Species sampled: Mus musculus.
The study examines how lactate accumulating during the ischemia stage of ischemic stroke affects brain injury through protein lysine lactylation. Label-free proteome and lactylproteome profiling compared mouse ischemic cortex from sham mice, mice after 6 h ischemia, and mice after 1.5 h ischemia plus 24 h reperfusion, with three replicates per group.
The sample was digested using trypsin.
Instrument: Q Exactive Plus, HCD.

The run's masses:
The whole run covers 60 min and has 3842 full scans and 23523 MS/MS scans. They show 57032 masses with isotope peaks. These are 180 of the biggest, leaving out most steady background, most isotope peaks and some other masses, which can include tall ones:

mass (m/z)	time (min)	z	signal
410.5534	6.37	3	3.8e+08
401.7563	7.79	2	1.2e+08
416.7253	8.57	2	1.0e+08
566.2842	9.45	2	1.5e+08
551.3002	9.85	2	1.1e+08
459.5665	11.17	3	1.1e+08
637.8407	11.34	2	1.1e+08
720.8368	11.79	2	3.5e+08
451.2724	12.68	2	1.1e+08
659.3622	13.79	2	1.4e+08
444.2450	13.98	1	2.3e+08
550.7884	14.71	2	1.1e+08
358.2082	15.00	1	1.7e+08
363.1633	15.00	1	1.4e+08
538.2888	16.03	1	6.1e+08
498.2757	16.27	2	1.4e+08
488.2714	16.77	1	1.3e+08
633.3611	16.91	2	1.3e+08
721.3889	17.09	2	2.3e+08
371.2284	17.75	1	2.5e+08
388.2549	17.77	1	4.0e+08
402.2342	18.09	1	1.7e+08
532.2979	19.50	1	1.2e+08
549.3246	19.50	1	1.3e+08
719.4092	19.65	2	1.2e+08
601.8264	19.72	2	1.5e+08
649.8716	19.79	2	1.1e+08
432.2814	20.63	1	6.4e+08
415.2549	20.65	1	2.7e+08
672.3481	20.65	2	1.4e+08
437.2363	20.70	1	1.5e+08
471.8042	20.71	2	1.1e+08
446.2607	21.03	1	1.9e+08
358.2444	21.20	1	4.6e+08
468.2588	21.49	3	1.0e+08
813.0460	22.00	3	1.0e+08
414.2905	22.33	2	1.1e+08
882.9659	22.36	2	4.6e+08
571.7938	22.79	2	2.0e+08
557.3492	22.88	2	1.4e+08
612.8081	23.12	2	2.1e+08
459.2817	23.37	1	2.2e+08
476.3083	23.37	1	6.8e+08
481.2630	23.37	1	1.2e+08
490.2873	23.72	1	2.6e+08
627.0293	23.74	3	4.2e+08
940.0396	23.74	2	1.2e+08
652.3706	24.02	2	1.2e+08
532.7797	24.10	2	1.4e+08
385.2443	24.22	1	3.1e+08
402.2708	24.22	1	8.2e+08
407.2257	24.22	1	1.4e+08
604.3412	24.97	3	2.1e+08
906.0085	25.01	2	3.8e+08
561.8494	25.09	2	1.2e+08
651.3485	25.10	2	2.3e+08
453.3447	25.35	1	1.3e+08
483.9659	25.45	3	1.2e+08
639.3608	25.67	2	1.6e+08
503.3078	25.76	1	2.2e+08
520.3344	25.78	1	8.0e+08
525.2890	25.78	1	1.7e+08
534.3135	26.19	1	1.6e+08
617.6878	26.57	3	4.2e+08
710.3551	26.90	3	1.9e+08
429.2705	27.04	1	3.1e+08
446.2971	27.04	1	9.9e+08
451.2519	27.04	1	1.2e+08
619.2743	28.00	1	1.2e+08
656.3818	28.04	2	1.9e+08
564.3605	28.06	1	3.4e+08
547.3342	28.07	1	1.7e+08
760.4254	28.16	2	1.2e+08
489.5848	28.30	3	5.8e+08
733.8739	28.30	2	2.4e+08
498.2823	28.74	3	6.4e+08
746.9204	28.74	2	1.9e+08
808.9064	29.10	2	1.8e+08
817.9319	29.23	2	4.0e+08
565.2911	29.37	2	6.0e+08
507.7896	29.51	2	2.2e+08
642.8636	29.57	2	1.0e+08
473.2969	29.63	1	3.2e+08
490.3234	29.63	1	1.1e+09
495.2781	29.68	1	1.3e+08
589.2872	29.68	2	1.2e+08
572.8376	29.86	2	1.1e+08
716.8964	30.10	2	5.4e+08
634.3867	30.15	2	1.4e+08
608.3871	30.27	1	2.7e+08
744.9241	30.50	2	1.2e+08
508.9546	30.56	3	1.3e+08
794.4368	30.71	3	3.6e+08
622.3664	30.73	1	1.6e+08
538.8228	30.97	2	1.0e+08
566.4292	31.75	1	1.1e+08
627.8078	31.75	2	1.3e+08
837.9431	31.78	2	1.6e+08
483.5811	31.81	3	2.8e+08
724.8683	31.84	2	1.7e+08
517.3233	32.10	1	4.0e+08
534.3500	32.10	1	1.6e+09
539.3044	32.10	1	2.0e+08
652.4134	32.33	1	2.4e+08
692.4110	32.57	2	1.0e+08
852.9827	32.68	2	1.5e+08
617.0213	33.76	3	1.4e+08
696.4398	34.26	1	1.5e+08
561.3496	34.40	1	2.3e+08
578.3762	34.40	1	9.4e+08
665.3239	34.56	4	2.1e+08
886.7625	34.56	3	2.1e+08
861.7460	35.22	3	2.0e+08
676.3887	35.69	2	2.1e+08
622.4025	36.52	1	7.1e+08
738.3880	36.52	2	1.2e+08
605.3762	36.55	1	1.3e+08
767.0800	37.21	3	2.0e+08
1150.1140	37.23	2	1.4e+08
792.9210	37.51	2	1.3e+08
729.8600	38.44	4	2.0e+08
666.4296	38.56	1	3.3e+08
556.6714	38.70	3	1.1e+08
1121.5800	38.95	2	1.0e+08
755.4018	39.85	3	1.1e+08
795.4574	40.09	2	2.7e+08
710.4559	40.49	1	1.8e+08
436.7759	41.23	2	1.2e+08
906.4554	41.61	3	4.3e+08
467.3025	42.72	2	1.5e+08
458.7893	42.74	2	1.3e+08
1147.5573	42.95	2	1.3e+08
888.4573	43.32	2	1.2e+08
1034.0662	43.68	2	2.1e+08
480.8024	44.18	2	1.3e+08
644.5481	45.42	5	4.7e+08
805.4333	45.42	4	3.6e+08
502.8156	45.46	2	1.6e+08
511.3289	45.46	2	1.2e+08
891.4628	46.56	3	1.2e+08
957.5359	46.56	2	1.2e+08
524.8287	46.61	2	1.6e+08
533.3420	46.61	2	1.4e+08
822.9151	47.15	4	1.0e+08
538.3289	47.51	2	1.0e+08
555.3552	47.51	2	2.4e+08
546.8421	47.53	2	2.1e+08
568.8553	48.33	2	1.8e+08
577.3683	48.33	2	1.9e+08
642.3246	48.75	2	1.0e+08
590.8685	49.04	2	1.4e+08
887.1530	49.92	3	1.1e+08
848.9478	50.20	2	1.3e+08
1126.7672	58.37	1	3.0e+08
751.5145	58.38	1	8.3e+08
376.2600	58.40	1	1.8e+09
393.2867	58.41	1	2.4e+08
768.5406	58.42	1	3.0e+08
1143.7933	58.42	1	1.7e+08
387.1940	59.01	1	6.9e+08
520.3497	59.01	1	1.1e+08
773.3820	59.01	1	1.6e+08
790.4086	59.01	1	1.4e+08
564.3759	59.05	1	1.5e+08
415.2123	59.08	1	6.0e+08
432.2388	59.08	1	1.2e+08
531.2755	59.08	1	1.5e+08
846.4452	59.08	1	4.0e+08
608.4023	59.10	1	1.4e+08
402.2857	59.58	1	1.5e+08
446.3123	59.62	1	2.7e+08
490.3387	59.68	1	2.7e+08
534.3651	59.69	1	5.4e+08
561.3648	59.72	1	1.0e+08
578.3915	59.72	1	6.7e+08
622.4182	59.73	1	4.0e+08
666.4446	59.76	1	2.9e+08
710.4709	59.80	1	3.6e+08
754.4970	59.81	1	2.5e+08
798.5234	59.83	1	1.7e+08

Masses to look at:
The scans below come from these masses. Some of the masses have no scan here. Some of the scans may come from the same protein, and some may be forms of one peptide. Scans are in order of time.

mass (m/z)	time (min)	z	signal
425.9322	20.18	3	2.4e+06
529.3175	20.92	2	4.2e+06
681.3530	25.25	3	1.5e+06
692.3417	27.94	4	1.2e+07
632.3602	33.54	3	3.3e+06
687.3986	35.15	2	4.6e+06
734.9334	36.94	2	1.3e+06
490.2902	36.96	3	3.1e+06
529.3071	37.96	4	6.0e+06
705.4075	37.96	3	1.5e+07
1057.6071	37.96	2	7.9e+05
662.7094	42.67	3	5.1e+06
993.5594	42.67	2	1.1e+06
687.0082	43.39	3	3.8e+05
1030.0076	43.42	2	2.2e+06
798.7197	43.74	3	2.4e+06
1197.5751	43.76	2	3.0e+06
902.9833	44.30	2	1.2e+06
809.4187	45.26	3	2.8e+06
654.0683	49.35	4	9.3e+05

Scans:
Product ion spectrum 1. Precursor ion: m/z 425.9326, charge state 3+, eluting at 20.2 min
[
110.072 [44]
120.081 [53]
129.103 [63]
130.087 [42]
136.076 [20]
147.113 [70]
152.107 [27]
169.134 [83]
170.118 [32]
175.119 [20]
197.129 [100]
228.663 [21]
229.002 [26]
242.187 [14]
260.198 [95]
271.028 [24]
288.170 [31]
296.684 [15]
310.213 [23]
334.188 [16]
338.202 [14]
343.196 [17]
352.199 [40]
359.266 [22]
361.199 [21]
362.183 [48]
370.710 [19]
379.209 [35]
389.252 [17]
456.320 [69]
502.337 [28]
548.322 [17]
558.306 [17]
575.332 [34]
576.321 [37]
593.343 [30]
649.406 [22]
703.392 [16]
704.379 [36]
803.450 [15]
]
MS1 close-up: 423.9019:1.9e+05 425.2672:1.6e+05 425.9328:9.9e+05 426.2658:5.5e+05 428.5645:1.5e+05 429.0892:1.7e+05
Identified fragments: 147.113 (y(1) +K) | 260.198 (y(2) +L) | 359.266 (y(3) +V) | 456.320 (y(4) +P) | 228.663 (y(4) 2+) | 379.209 (b(3) +QIH) | 593.343 (b(4) +K[+86.0368]) | 129.103 (y(1)-H2O) | 130.087 (y(1)-NH3) | 242.187 (y(2)-H2O) | 362.183 (b(3)-NH3) | 575.332 (b(4)-H2O) | 576.321 (b(4)-NH3) | 288.170 (b(4)-H2O 2+) | 703.392 (b(5)-H2O) | 704.379 (b(5)-NH3) | 352.199 (b(5)-H2O 2+) | 803.450 (b(6)-NH3) | 169.134 (VP-CO internal) | 197.129 (VP internal) | 310.213 (PVL internal) | 343.196 (K[+86.0368]Q internal) | 110.072 (immonium H)
ID: QIHK[+86.0368]QVPVLK
Chance of being right: 0.90
Also possible: none
Source protein: 2-oxoglutarate dehydrogenase-like, mitochondrial (Ogdhl, B2RXT3)

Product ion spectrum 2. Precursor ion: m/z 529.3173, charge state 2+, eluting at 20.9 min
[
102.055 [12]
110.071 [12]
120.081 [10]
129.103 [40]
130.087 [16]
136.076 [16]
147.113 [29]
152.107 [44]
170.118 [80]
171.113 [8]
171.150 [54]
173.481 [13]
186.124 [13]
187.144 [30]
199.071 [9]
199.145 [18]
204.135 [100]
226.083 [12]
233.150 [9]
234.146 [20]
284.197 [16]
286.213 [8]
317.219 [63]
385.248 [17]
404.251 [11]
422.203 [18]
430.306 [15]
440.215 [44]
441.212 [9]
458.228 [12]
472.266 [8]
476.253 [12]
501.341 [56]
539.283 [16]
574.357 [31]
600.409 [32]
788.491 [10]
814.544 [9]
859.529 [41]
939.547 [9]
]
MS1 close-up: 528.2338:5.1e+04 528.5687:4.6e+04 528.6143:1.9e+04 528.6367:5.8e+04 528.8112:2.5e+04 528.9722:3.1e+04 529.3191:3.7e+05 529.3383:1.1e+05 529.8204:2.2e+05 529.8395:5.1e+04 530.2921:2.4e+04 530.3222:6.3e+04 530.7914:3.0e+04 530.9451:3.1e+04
Identified fragments: 147.113 (y(1) +K) | 204.135 (y(2) +G) | 317.219 (y(3) +I) | 430.306 (y(4) +I) | 501.341 (y(5) +A) | 600.409 (y(6) +V) | 814.544 (y(7) +K[+86.0368]) | 458.228 (b(3) +ENK[+86.0368]) | 129.103 (y(1)-H2O) | 130.087 (y(1)-NH3) | 186.124 (y(2)-H2O) | 226.083 (b(2)-H2O) | 440.215 (b(3)-H2O) | 539.283 (b(4)-H2O) | 102.055 (a(1)) | 171.113 (VA internal) | 284.197 (VAI internal) | 385.248 (K[+86.0368]VA internal)
ID: ENK[+86.0368]VAIIGK
Chance of being right: 0.90
Also possible: none
Source protein: Isocitrate dehydrogenase [NAD] subunit, mitochondrial (Idh3b, Q91VA7)

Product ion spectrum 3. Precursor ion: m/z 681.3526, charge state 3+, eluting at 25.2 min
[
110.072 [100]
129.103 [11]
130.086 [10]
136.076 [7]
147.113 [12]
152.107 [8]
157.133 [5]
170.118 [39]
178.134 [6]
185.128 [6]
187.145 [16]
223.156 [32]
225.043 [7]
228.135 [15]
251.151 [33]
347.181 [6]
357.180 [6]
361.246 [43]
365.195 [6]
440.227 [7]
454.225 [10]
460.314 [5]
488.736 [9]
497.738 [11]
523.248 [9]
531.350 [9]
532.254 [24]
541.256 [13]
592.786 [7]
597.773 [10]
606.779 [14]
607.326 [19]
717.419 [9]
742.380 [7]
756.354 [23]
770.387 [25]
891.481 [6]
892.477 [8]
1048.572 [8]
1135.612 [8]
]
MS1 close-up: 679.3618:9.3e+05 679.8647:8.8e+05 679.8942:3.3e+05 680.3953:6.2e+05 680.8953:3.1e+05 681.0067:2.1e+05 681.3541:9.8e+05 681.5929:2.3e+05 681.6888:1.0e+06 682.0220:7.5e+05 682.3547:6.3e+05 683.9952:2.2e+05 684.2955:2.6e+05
Identified fragments: 147.113 (y(1) +K) | 361.246 (y(2) +K[+86.0368]) | 460.314 (y(3) +V) | 531.350 (y(4) +A) | 717.419 (y(6) +AD) | 1048.572 (y(9) +SMI) | 1135.612 (y(10) +S) | 251.151 (b(2) +HL) | 365.195 (b(3) +N) | 607.326 (b(5) +LE) | 770.387 (b(6) +Y) | 454.225 (b(7) 2+ +H) | 497.738 (b(8) 2+ +S) | 541.256 (b(9) 2+ +S) | 606.779 (b(10) 2+ +M) | 756.354 (b(13) 2+ +IAD) | 129.103 (y(1)-H2O) | 130.086 (y(1)-NH3) | 347.181 (b(3)-H2O) | 488.736 (b(8)-H2O 2+) | 532.254 (b(9)-H2O 2+) | 597.773 (b(10)-H2O 2+) | 223.156 (a(2)) | 157.133 (IA-CO internal) | 185.128 (IA internal) | 228.135 (LN internal) | 357.180 (NLE internal) | 110.072 (immonium H) | 136.076 (immonium Y)
ID: HLNLEYHSSMIADAVK[+86.0368]K
Chance of being right: 0.90
Also possible: none
Source protein: Isocitrate dehydrogenase [NAD] subunit, mitochondrial (Idh3b, Q91VA7)

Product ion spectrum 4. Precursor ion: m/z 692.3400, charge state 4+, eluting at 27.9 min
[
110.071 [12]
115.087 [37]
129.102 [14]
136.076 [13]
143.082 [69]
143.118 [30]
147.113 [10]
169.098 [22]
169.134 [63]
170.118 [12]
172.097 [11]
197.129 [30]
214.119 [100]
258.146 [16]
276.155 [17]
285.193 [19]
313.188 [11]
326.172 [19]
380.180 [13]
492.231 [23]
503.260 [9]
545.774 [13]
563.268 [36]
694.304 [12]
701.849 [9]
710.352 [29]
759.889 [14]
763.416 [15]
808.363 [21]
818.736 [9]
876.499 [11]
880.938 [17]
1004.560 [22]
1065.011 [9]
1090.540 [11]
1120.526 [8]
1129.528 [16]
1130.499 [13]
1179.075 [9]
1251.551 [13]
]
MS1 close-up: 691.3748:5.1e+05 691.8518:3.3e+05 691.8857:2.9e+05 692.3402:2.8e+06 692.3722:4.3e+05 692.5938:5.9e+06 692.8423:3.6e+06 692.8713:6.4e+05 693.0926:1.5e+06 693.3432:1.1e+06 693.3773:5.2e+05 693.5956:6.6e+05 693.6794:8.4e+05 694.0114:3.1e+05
Identified fragments: 147.113 (y(1) +K) | 276.155 (y(2) +E) | 492.231 (y(4) +SE) | 563.268 (y(5) +A) | 694.304 (y(6) +M) | 808.363 (y(7) +N) | 1251.551 (y(11)) | 1065.011 (y(17) 2+) | 1129.528 (y(18) 2+ +E) | 1179.075 (y(19) 2+ +V) | 818.736 (y(20) 3+ +P) | 143.082 (b(2) +AA) | 214.119 (b(3) +A) | 313.188 (b(4) +V) | 129.102 (y(1)-H2O) | 258.146 (y(2)-H2O) | 1120.526 (y(18)-H2O 2+) | 115.087 (a(2)) | 285.193 (a(4)) | 169.134 (VP-CO internal) | 197.129 (VP internal) | 326.172 (PVE internal) | 110.071 (immonium H)
ID: AAAVPVEFK[+86.0368]EHHLSEVQNMASEEK
Chance of being right: 0.80
Also possible: other [0.20]
Source protein: Isocitrate dehydrogenase [NAD] subunit, mitochondrial (Idh3b, Q91VA7), if the peptide is right

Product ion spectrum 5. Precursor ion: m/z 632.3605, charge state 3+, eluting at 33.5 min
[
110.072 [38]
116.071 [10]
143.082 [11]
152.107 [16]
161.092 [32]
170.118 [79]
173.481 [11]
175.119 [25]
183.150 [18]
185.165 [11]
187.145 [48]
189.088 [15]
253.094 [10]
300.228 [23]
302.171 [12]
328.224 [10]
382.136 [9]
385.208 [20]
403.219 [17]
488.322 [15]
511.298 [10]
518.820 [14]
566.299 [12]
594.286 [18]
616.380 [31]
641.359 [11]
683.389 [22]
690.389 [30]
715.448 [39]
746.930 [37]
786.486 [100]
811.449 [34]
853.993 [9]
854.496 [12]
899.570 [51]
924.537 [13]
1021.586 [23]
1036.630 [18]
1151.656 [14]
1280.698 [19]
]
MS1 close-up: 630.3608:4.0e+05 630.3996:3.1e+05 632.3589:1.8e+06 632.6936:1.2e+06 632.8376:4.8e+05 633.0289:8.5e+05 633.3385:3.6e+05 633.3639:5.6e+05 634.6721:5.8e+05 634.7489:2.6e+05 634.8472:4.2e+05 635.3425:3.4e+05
Identified fragments: 175.119 (y(1) +R) | 488.322 (y(4) +SLI) | 616.380 (y(5) +Q) | 715.448 (y(6) +V) | 786.486 (y(7) +A) | 899.570 (y(8) +L) | 1036.630 (y(9) +H) | 518.820 (y(9) 2+) | 1151.656 (y(10) +D) | 1280.698 (y(11) +E) | 690.389 (y(12) 2+ +V) | 746.930 (y(13) 2+ +L) | 853.993 (y(14) 2+ +K[+86.0368]) | 189.088 (b(2) +TS) | 403.219 (b(3) +K[+86.0368]) | 385.208 (b(3)-H2O) | 161.092 (a(2)) | 253.094 (DH internal) | 300.228 (K[+86.0368]L-CO internal) | 302.171 (SK[+86.0368] internal) | 328.224 (K[+86.0368]L internal) | 382.136 (EDH internal) | 110.072 (immonium H) | 854.496 (y(14) 2+ isotope)
ID: TSK[+86.0368]LVEDHLAVQSLIR
Chance of being right: 0.90
Also possible: none
Source protein: 2-oxoglutarate dehydrogenase-like, mitochondrial (Ogdhl, B2RXT3)

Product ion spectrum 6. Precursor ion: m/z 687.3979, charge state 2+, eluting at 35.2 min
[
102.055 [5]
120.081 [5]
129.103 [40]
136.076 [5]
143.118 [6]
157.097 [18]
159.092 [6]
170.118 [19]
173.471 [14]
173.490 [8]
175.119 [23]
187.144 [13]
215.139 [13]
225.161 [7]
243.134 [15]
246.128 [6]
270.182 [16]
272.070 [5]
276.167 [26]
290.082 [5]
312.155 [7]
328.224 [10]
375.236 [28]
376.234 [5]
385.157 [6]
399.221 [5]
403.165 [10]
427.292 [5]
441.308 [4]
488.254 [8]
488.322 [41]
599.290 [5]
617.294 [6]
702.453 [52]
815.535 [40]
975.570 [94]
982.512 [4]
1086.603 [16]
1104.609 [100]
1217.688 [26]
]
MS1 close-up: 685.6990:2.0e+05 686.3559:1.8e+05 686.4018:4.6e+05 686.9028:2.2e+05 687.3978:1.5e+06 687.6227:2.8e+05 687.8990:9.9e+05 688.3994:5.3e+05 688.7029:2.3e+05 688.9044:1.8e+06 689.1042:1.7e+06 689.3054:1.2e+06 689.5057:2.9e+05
Identified fragments: 175.119 (y(1) +R) | 276.167 (y(2) +T) | 375.236 (y(3) +V) | 488.322 (y(4) +I) | 702.453 (y(5) +K[+86.0368]) | 815.535 (y(6) +L) | 975.570 (y(7) +C[+57.0215]) | 1104.609 (y(8) +E) | 1217.688 (y(9) +I) | 157.097 (b(2) +GV) | 270.182 (b(3) +I) | 399.221 (b(4) +E) | 1086.603 (y(8)-H2O) | 129.103 (a(2)) | 215.139 (IE-CO internal) | 243.134 (IE internal) | 272.070 (EC[+57.0215]-H2O internal) | 290.082 (EC[+57.0215] internal) | 328.224 (LK[+86.0368] internal) | 385.157 (IEC[+57.0215]-H2O internal) | 403.165 (IEC[+57.0215] internal) | 427.292 (K[+86.0368]IV internal) | 441.308 (LK[+86.0368]I internal) | 488.254 (C[+57.0215]LK[+86.0368] internal) | 617.294 (EC[+57.0215]LK[+86.0368] internal) | 102.055 (immonium E)
ID: GVIEC[+57.0215]LK[+86.0368]IVTR
Chance of being right: 0.90
Also possible: none
Source protein: Isocitrate dehydrogenase [NAD] subunit, mitochondrial (Idh3b, Q91VA7)

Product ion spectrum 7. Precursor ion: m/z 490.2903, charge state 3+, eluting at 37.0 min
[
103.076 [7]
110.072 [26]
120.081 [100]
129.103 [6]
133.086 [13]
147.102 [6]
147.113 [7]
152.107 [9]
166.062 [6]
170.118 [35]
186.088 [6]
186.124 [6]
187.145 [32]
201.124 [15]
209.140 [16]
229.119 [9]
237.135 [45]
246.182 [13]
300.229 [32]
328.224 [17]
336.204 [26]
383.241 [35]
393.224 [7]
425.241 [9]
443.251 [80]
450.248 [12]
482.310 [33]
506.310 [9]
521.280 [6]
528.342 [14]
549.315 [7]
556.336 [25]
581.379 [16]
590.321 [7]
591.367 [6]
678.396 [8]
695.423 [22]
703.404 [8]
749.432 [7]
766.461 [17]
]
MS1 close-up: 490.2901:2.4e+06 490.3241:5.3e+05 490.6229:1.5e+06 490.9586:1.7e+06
Identified fragments: 147.113 (y(1) +K) | 246.182 (y(2) +V) | 383.241 (y(3) +H) | 482.310 (y(4) +V) | 581.379 (y(5) +V) | 695.423 (y(6) +N) | 766.461 (y(7) +A) | 328.224 (b(2) +K[+86.0368]L) | 443.251 (b(3) +D) | 556.336 (b(4) +L) | 703.404 (b(5) +F) | 129.103 (y(1)-H2O) | 678.396 (y(6)-NH3) | 749.432 (y(7)-NH3) | 425.241 (b(3)-H2O) | 187.145 (a(1)) | 300.229 (a(2)) | 528.342 (a(4)) | 186.088 (AN internal) | 201.124 (LD-CO internal) | 209.140 (VH-CO internal) | 229.119 (LD internal) | 237.135 (VH internal) | 336.204 (VVH internal) | 450.248 (NVVH internal) | 110.072 (immonium H) | 120.081 (immonium F)
ID: K[+86.0368]LDLFANVVHVK
Chance of being right: 0.90
Also possible: none
Source protein: Isocitrate dehydrogenase [NAD] subunit, mitochondrial (Idh3b, Q91VA7)

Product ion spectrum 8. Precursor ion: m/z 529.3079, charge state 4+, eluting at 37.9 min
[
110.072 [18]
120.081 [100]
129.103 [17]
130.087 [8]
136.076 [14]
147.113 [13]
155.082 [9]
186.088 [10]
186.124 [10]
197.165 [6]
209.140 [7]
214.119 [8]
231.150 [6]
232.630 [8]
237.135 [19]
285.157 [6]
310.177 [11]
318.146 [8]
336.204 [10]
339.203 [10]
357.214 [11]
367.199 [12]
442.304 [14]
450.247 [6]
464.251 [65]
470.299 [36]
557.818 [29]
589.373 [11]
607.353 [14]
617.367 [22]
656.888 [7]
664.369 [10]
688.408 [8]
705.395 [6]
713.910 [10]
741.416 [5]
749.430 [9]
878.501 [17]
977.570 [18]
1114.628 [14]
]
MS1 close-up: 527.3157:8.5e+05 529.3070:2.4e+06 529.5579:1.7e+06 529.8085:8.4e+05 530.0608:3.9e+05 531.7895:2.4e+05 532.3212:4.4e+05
Identified fragments: 147.113 (y(1) +K) | 310.177 (y(2) +Y) | 367.199 (y(3) +G) | 464.251 (y(4) +P) | 232.630 (y(4) 2+) | 664.369 (y(6) +SL) | 878.501 (y(7) +K[+86.0368]) | 977.570 (y(8) +V) | 1114.628 (y(9) +H) | 557.818 (y(9) 2+) | 607.353 (y(10) 2+ +V) | 656.888 (y(11) 2+ +V) | 713.910 (y(12) 2+ +N) | 749.430 (y(13) 2+ +A) | 357.214 (b(3) +KLD) | 470.299 (b(4) +L) | 617.367 (b(5) +F) | 688.408 (b(6) +A) | 129.103 (y(1)-H2O) | 130.087 (y(1)-NH3) | 705.395 (y(12)-NH3 2+) | 339.203 (b(3)-H2O) | 442.304 (a(4)) | 589.373 (a(5)) | 155.082 (PG internal) | 186.088 (AN internal) | 186.124 (NV-CO internal) | 209.140 (VH-CO internal) | 214.119 (NV internal) | 237.135 (VH internal) | 285.157 (ANV internal) | 318.146 (PGY internal) | 336.204 (VVH internal) | 450.247 (NVVH internal) | 110.072 (immonium H) | 120.081 (immonium F) | 136.076 (immonium Y)
ID: KLDLFANVVHVK[+86.0368]SLPGYK
Chance of being right: 0.90
Also possible: none
Source protein: Isocitrate dehydrogenase [NAD] subunit, mitochondrial (Idh3b, Q91VA7)

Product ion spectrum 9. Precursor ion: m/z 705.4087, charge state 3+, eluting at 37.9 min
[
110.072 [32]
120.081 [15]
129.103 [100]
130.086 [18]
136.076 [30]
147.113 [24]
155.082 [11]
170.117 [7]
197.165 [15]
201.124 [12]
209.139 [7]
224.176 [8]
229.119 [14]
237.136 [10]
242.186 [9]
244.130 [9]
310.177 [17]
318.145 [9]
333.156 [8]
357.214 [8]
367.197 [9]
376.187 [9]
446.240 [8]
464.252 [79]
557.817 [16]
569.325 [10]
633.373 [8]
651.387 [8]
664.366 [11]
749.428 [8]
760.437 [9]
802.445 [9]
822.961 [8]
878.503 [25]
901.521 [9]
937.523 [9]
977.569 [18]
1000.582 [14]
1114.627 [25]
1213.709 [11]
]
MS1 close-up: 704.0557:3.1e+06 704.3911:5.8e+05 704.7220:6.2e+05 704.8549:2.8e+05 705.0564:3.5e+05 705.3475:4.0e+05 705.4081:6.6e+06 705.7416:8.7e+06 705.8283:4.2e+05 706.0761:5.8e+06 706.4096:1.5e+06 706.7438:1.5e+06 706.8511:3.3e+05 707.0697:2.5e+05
Same neutral mass as scan 8, at another charge and at about the same time. Shared peaks include that scan's y(3), y(4), y(6), y(7), y(8), y(9), y(9) 2+ and y(13) 2+.
Identified fragments: 147.113 (y(1) +K) | 310.177 (y(2) +Y) | 367.197 (y(3) +G) | 464.252 (y(4) +P) | 664.366 (y(6) +SL) | 878.503 (y(7) +K[+86.0368]) | 977.569 (y(8) +V) | 1114.627 (y(9) +H) | 557.817 (y(9) 2+) | 749.428 (y(13) 2+) | 822.961 (y(14) 2+ +F) | 242.186 (b(2) +KL) | 357.214 (b(3) +D) | 802.445 (b(7)) | 901.521 (b(8) +V) | 1000.582 (b(9) +V) | 569.325 (b(10) 2+ +H) | 129.103 (y(1)-H2O) | 130.086 (y(1)-NH3) | 446.240 (y(4)-H2O) | 224.176 (b(2)-H2O) | 760.437 (b(13)-H2O 2+) | 155.082 (PG internal) | 201.124 (SL internal) | 209.139 (VH-CO internal) | 229.119 (LD internal) | 237.136 (VH internal) | 318.145 (PGY internal) | 333.156 (FAN internal) | 376.187 (DLF internal) | 110.072 (immonium H) | 120.081 (immonium F) | 136.076 (immonium Y)
ID: KLDLFANVVHVK[+86.0368]SLPGYK
Chance of being right: 0.90
Also possible: none
Source protein: Isocitrate dehydrogenase [NAD] subunit, mitochondrial (Idh3b, Q91VA7)

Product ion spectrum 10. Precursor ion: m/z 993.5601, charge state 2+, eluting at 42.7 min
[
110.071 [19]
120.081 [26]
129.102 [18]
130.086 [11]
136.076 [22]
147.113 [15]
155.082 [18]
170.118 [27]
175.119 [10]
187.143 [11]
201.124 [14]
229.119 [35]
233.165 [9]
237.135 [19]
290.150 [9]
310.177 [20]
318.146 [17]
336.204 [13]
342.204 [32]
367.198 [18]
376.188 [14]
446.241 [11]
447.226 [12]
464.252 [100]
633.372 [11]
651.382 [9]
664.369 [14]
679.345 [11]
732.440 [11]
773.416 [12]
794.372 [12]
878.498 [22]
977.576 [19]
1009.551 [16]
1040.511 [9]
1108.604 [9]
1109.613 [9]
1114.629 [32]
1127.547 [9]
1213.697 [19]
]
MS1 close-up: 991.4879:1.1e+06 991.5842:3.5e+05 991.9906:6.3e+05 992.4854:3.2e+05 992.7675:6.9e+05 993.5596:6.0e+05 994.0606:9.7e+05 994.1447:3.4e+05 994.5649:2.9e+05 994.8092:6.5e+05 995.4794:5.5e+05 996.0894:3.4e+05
Against scan 8, the neutral mass is about 128.10 Da lighter. Shared peaks include that scan's y(1), y(2), y(3), y(4), y(6), y(7), y(8) and y(9). Shifted by that mass: scan 8's b(3) to 229.119 (b(2) here), b(4) to 342.204 (b(3) here).
Identified fragments: 147.113 (y(1) +K) | 310.177 (y(2) +Y) | 367.198 (y(3) +G) | 464.252 (y(4) +P) | 664.369 (y(6) +SL) | 878.498 (y(7) +K[+86.0368]) | 977.576 (y(8) +V) | 1114.629 (y(9) +H) | 1213.697 (y(10) +V) | 229.119 (b(2) +LD) | 342.204 (b(3) +L) | 773.416 (b(7)) | 1009.551 (b(9) +VH) | 129.102 (y(1)-H2O) | 130.086 (y(1)-NH3) | 446.241 (y(4)-H2O) | 447.226 (y(4)-NH3) | 201.124 (a(2)) | 155.082 (PG internal) | 237.135 (VH internal) | 318.146 (PGY internal) | 336.204 (VVH internal) | 376.188 (DLF internal) | 110.071 (immonium H) | 120.081 (immonium F) | 136.076 (immonium Y)
ID: LDLFANVVHVK[+86.0368]SLPGYK
Chance of being right: 0.90
Also possible: none
Source protein: Isocitrate dehydrogenase [NAD] subunit, mitochondrial (Idh3b, Q91VA7)

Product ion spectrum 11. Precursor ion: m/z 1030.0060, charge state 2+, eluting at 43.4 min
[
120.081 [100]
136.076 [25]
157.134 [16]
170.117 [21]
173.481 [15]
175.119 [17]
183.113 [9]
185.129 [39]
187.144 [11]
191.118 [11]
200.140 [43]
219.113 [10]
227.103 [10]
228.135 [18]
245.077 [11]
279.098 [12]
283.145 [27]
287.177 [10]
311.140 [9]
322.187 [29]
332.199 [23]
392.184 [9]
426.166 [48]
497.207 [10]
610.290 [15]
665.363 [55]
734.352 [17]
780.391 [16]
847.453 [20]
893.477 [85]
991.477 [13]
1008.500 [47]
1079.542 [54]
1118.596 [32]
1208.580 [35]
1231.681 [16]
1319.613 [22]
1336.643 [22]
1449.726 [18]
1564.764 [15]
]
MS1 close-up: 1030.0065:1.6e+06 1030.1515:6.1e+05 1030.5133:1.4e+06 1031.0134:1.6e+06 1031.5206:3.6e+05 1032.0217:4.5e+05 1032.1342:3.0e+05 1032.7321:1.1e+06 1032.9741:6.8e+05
Identified fragments: 175.119 (y(1) +R) | 322.187 (y(2) +F) | 665.363 (y(4) +K[+86.0368]E) | 780.391 (y(5) +D) | 893.477 (y(6) +L) | 1008.500 (y(7) +D) | 1079.542 (y(8) +A) | 1208.580 (y(9) +E) | 1336.643 (y(10) +Q) | 1449.726 (y(11) +L) | 1564.764 (y(12) +D) | 185.129 (b(2) +LA) | 332.199 (b(3) +F) | 610.290 (b(5) +YD) | 991.477 (y(7)-NH3) | 1319.613 (y(10)-NH3) | 157.134 (a(2)) | 191.118 (AF-CO internal) | 219.113 (AF internal) | 279.098 (YD internal) | 283.145 (FY-CO internal) | 311.140 (FY internal) | 392.184 (YDL internal) | 426.166 (FYD internal) | 497.207 (AFYD internal) | 120.081 (immonium F) | 136.076 (immonium Y)
ID: LAFYDLQEADLDK[+86.0368]EFR
Chance of being right: 0.90
Also possible: none
Source protein: 2-oxoglutarate dehydrogenase-like, mitochondrial (Ogdhl, B2RXT3)

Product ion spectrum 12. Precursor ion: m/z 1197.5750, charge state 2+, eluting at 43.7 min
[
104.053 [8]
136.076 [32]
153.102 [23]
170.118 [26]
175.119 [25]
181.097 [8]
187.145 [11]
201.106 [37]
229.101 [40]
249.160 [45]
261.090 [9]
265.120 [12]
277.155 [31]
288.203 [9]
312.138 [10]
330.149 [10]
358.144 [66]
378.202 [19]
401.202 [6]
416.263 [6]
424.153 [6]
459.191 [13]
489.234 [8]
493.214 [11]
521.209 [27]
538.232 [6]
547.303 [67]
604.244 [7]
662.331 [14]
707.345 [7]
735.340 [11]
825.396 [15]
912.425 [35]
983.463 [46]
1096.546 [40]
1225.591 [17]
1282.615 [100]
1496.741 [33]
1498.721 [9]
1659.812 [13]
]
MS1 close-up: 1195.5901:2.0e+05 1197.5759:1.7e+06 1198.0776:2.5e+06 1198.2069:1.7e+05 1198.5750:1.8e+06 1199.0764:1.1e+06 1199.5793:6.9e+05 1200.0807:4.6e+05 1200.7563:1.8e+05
Identified fragments: 175.119 (y(1) +R) | 288.203 (y(2) +L) | 416.263 (y(3) +Q) | 547.303 (y(4) +M) | 662.331 (y(5) +D) | 825.396 (y(6) +Y) | 912.425 (y(7) +S) | 983.463 (y(8) +A) | 1096.546 (y(9) +L) | 1225.591 (y(10) +E) | 1282.615 (y(11) +G) | 1496.741 (y(12) +K[+86.0368]) | 1659.812 (y(13) +Y) | 277.155 (b(2) +IY) | 378.202 (b(3) +T) | 735.340 (b(6) +PME) | 249.160 (a(2)) | 707.345 (a(6)) | 201.106 (PM-CO internal) | 229.101 (PM internal) | 261.090 (ME internal) | 265.120 (YT internal) | 312.138 (TPM-H2O internal) | 330.149 (TPM internal) | 358.144 (PME internal) | 401.202 (K[+86.0368]GE internal) | 424.153 (MEY internal) | 459.191 (TPME internal) | 493.214 (YTPM internal) | 521.209 (PMEY internal) | 104.053 (immonium M) | 136.076 (immonium Y)
ID: IYTPMEYK[+86.0368]GELASYDMQLR
Chance of being right: 0.90
Also possible: none
Source protein: Isocitrate dehydrogenase [NAD] subunit, mitochondrial (Idh3b, Q91VA7)

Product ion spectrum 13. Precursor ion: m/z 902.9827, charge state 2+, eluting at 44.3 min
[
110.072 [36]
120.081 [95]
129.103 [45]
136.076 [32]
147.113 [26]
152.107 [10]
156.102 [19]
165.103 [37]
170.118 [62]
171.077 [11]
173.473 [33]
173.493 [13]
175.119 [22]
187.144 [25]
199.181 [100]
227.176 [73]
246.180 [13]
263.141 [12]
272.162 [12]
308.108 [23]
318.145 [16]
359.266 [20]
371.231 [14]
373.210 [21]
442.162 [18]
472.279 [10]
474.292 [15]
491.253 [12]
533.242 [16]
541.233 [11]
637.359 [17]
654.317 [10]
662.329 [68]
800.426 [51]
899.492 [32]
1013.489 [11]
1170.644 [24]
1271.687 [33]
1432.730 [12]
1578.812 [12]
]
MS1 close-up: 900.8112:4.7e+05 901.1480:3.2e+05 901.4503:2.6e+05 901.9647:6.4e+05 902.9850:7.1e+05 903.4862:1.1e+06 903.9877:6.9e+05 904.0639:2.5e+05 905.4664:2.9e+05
Identified fragments: 147.113 (y(1) +K) | 246.180 (y(2) +V) | 359.266 (y(3) +L) | 474.292 (y(4) +D) | 637.359 (y(5) +Y) | 800.426 (y(6) +Y) | 899.492 (y(7) +V) | 1170.644 (y(9) +GK[+86.0368]) | 1271.687 (y(10) +T) | 1578.812 (y(12) +FC[+57.0215]) | 227.176 (b(2) +LI) | 129.103 (y(1)-H2O) | 199.181 (a(2)) | 263.141 (VY internal) | 272.162 (GK[+86.0368] internal) | 308.108 (FC[+57.0215] internal) | 371.231 (GK[+86.0368]V internal) | 373.210 (TGK[+86.0368] internal) | 442.162 (YYD internal) | 472.279 (TGK[+86.0368]V internal) | 491.253 (YDLV internal) | 533.242 (C[+57.0215]TGK[+86.0368] internal) | 541.233 (VYYD internal) | 120.081 (immonium F) | 136.076 (immonium Y)
ID: LIFC[+57.0215]TGK[+86.0368]VYYDLVK
Chance of being right: 0.90
Also possible: none
Source protein: 2-oxoglutarate dehydrogenase-like, mitochondrial (Ogdhl, B2RXT3)

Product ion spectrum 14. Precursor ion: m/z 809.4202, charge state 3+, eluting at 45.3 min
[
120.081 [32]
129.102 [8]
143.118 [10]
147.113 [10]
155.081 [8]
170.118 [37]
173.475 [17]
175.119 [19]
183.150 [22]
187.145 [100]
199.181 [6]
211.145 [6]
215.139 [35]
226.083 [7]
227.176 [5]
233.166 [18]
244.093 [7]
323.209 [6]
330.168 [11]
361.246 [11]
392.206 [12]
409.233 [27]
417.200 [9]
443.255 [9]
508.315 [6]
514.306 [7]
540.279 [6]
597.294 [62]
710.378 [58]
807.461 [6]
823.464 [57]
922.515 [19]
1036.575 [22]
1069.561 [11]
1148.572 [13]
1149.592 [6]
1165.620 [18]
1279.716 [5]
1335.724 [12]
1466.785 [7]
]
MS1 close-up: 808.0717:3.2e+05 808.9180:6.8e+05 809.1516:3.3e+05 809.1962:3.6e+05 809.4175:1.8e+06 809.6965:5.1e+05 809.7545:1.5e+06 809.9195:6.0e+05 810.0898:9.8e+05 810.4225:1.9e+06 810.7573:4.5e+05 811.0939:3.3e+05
Identified fragments: 175.119 (y(1) +R) | 409.233 (y(3) +PH) | 540.279 (y(4) +M) | 597.294 (y(5) +G) | 710.378 (y(6) +L) | 823.464 (y(7) +I) | 1036.575 (y(9) +NV) | 1165.620 (y(10) +E) | 1335.724 (y(12) +GI) | 1466.785 (y(13) +M) | 215.139 (b(2) +TI) | 443.255 (b(4) +ID) | 392.206 (y(3)-NH3) | 187.145 (a(2)) | 199.181 (II-CO internal) | 226.083 (EN-H2O internal) | 227.176 (II internal) | 244.093 (EN internal) | 330.168 (DK[+86.0368] internal) | 417.200 (DK[+86.0368]S internal)
ID: TIIDK[+86.0368]SSEMGIENVILGMPHR
Chance of being right: 0.85
Also possible: other [0.15]
Source protein: 2-oxoglutarate dehydrogenase-like, mitochondrial (Ogdhl, B2RXT3)

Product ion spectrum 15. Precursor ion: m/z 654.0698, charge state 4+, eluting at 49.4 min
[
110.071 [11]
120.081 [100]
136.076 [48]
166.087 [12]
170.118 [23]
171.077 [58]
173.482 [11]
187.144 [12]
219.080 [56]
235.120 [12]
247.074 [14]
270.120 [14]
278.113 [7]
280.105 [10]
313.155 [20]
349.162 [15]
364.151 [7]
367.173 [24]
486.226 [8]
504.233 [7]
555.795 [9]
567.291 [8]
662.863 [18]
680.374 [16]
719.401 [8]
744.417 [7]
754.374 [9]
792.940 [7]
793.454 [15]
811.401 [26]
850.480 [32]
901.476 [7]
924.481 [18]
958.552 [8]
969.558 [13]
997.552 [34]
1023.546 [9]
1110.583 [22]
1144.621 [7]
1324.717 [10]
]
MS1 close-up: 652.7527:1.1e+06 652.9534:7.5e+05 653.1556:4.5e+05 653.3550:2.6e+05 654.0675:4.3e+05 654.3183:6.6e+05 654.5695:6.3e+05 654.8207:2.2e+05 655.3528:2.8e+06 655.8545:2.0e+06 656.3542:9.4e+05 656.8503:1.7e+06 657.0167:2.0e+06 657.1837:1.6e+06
Identified fragments: 270.120 (y(3) +HGG) | 367.173 (y(4) +P) | 504.233 (y(5) +H) | 754.374 (y(7) +HL) | 811.401 (y(8) +G) | 924.481 (y(9) +I) | 1023.546 (y(10) +V) | 1110.583 (y(11) +S) | 555.795 (y(11) 2+) | 1324.717 (y(12) +K[+86.0368]) | 662.863 (y(12) 2+) | 719.401 (y(13) 2+ +I) | 792.940 (y(14) 2+ +F) | 247.074 (b(2) +DM) | 349.162 (y(4)-H2O) | 219.080 (a(2)) | 235.120 (HP internal) | 278.113 (GGY internal) | 364.151 (TDF internal) | 110.071 (immonium H) | 120.081 (immonium F) | 136.076 (immonium Y)
ID: DMGGYSTTTDFIK[+86.0368]SVIGHLHPHGG
Chance of being right: 0.90
Also possible: none
Source protein: Isocitrate dehydrogenase [NAD] subunit, mitochondrial (Idh3b, Q91VA7)

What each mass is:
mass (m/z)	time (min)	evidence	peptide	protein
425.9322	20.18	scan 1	QIHK[+86.0368]QVPVLK	Ogdhl
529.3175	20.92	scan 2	ENK[+86.0368]VAIIGK	Idh3b
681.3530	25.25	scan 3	HLNLEYHSSMIADAVK[+86.0368]K	Idh3b
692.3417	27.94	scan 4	AAAVPVEFK[+86.0368]EHHLSEVQNMASEEK (uncertain)	Idh3b, if the peptide is right
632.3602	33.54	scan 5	TSK[+86.0368]LVEDHLAVQSLIR	Ogdhl
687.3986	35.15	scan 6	GVIEC[+57.0215]LK[+86.0368]IVTR	Idh3b
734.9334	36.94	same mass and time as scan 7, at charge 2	K[+86.0368]LDLFANVVHVK	Idh3b
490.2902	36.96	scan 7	K[+86.0368]LDLFANVVHVK	Idh3b
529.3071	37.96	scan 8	KLDLFANVVHVK[+86.0368]SLPGYK	Idh3b
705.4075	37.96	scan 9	KLDLFANVVHVK[+86.0368]SLPGYK	Idh3b
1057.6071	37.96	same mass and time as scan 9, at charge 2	KLDLFANVVHVK[+86.0368]SLPGYK	Idh3b
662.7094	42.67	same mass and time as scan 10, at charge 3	LDLFANVVHVK[+86.0368]SLPGYK	Idh3b
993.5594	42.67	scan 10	LDLFANVVHVK[+86.0368]SLPGYK	Idh3b
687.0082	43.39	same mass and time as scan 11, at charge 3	LAFYDLQEADLDK[+86.0368]EFR	Ogdhl
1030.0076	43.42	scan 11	LAFYDLQEADLDK[+86.0368]EFR	Ogdhl
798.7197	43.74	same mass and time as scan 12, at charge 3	IYTPMEYK[+86.0368]GELASYDMQLR	Idh3b
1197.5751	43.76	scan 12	IYTPMEYK[+86.0368]GELASYDMQLR	Idh3b
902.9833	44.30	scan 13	LIFC[+57.0215]TGK[+86.0368]VYYDLVK	Ogdhl
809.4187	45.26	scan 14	TIIDK[+86.0368]SSEMGIENVILGMPHR	Ogdhl
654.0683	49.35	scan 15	DMGGYSTTTDFIK[+86.0368]SVIGHLHPHGG	Idh3b

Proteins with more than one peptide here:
- Scans 1, 5, 11, 13 and 14: 5 peptides of 2-oxoglutarate dehydrogenase-like, mitochondrial (Ogdhl, B2RXT3). These scans cover residues 107-122, 159-174, 279-299, 516-525 and 887-900 of its 1010 residues.
- Scans 2, 3, 6, 7, 8, 9, 10, 12 and 15: 8 peptides of Isocitrate dehydrogenase [NAD] subunit, mitochondrial (Idh3b, Q91VA7). These scans cover residues 105-132, 134-151, 180-190, 334-350 and 361-384 of its 384 residues. Scan 4 may belong here too.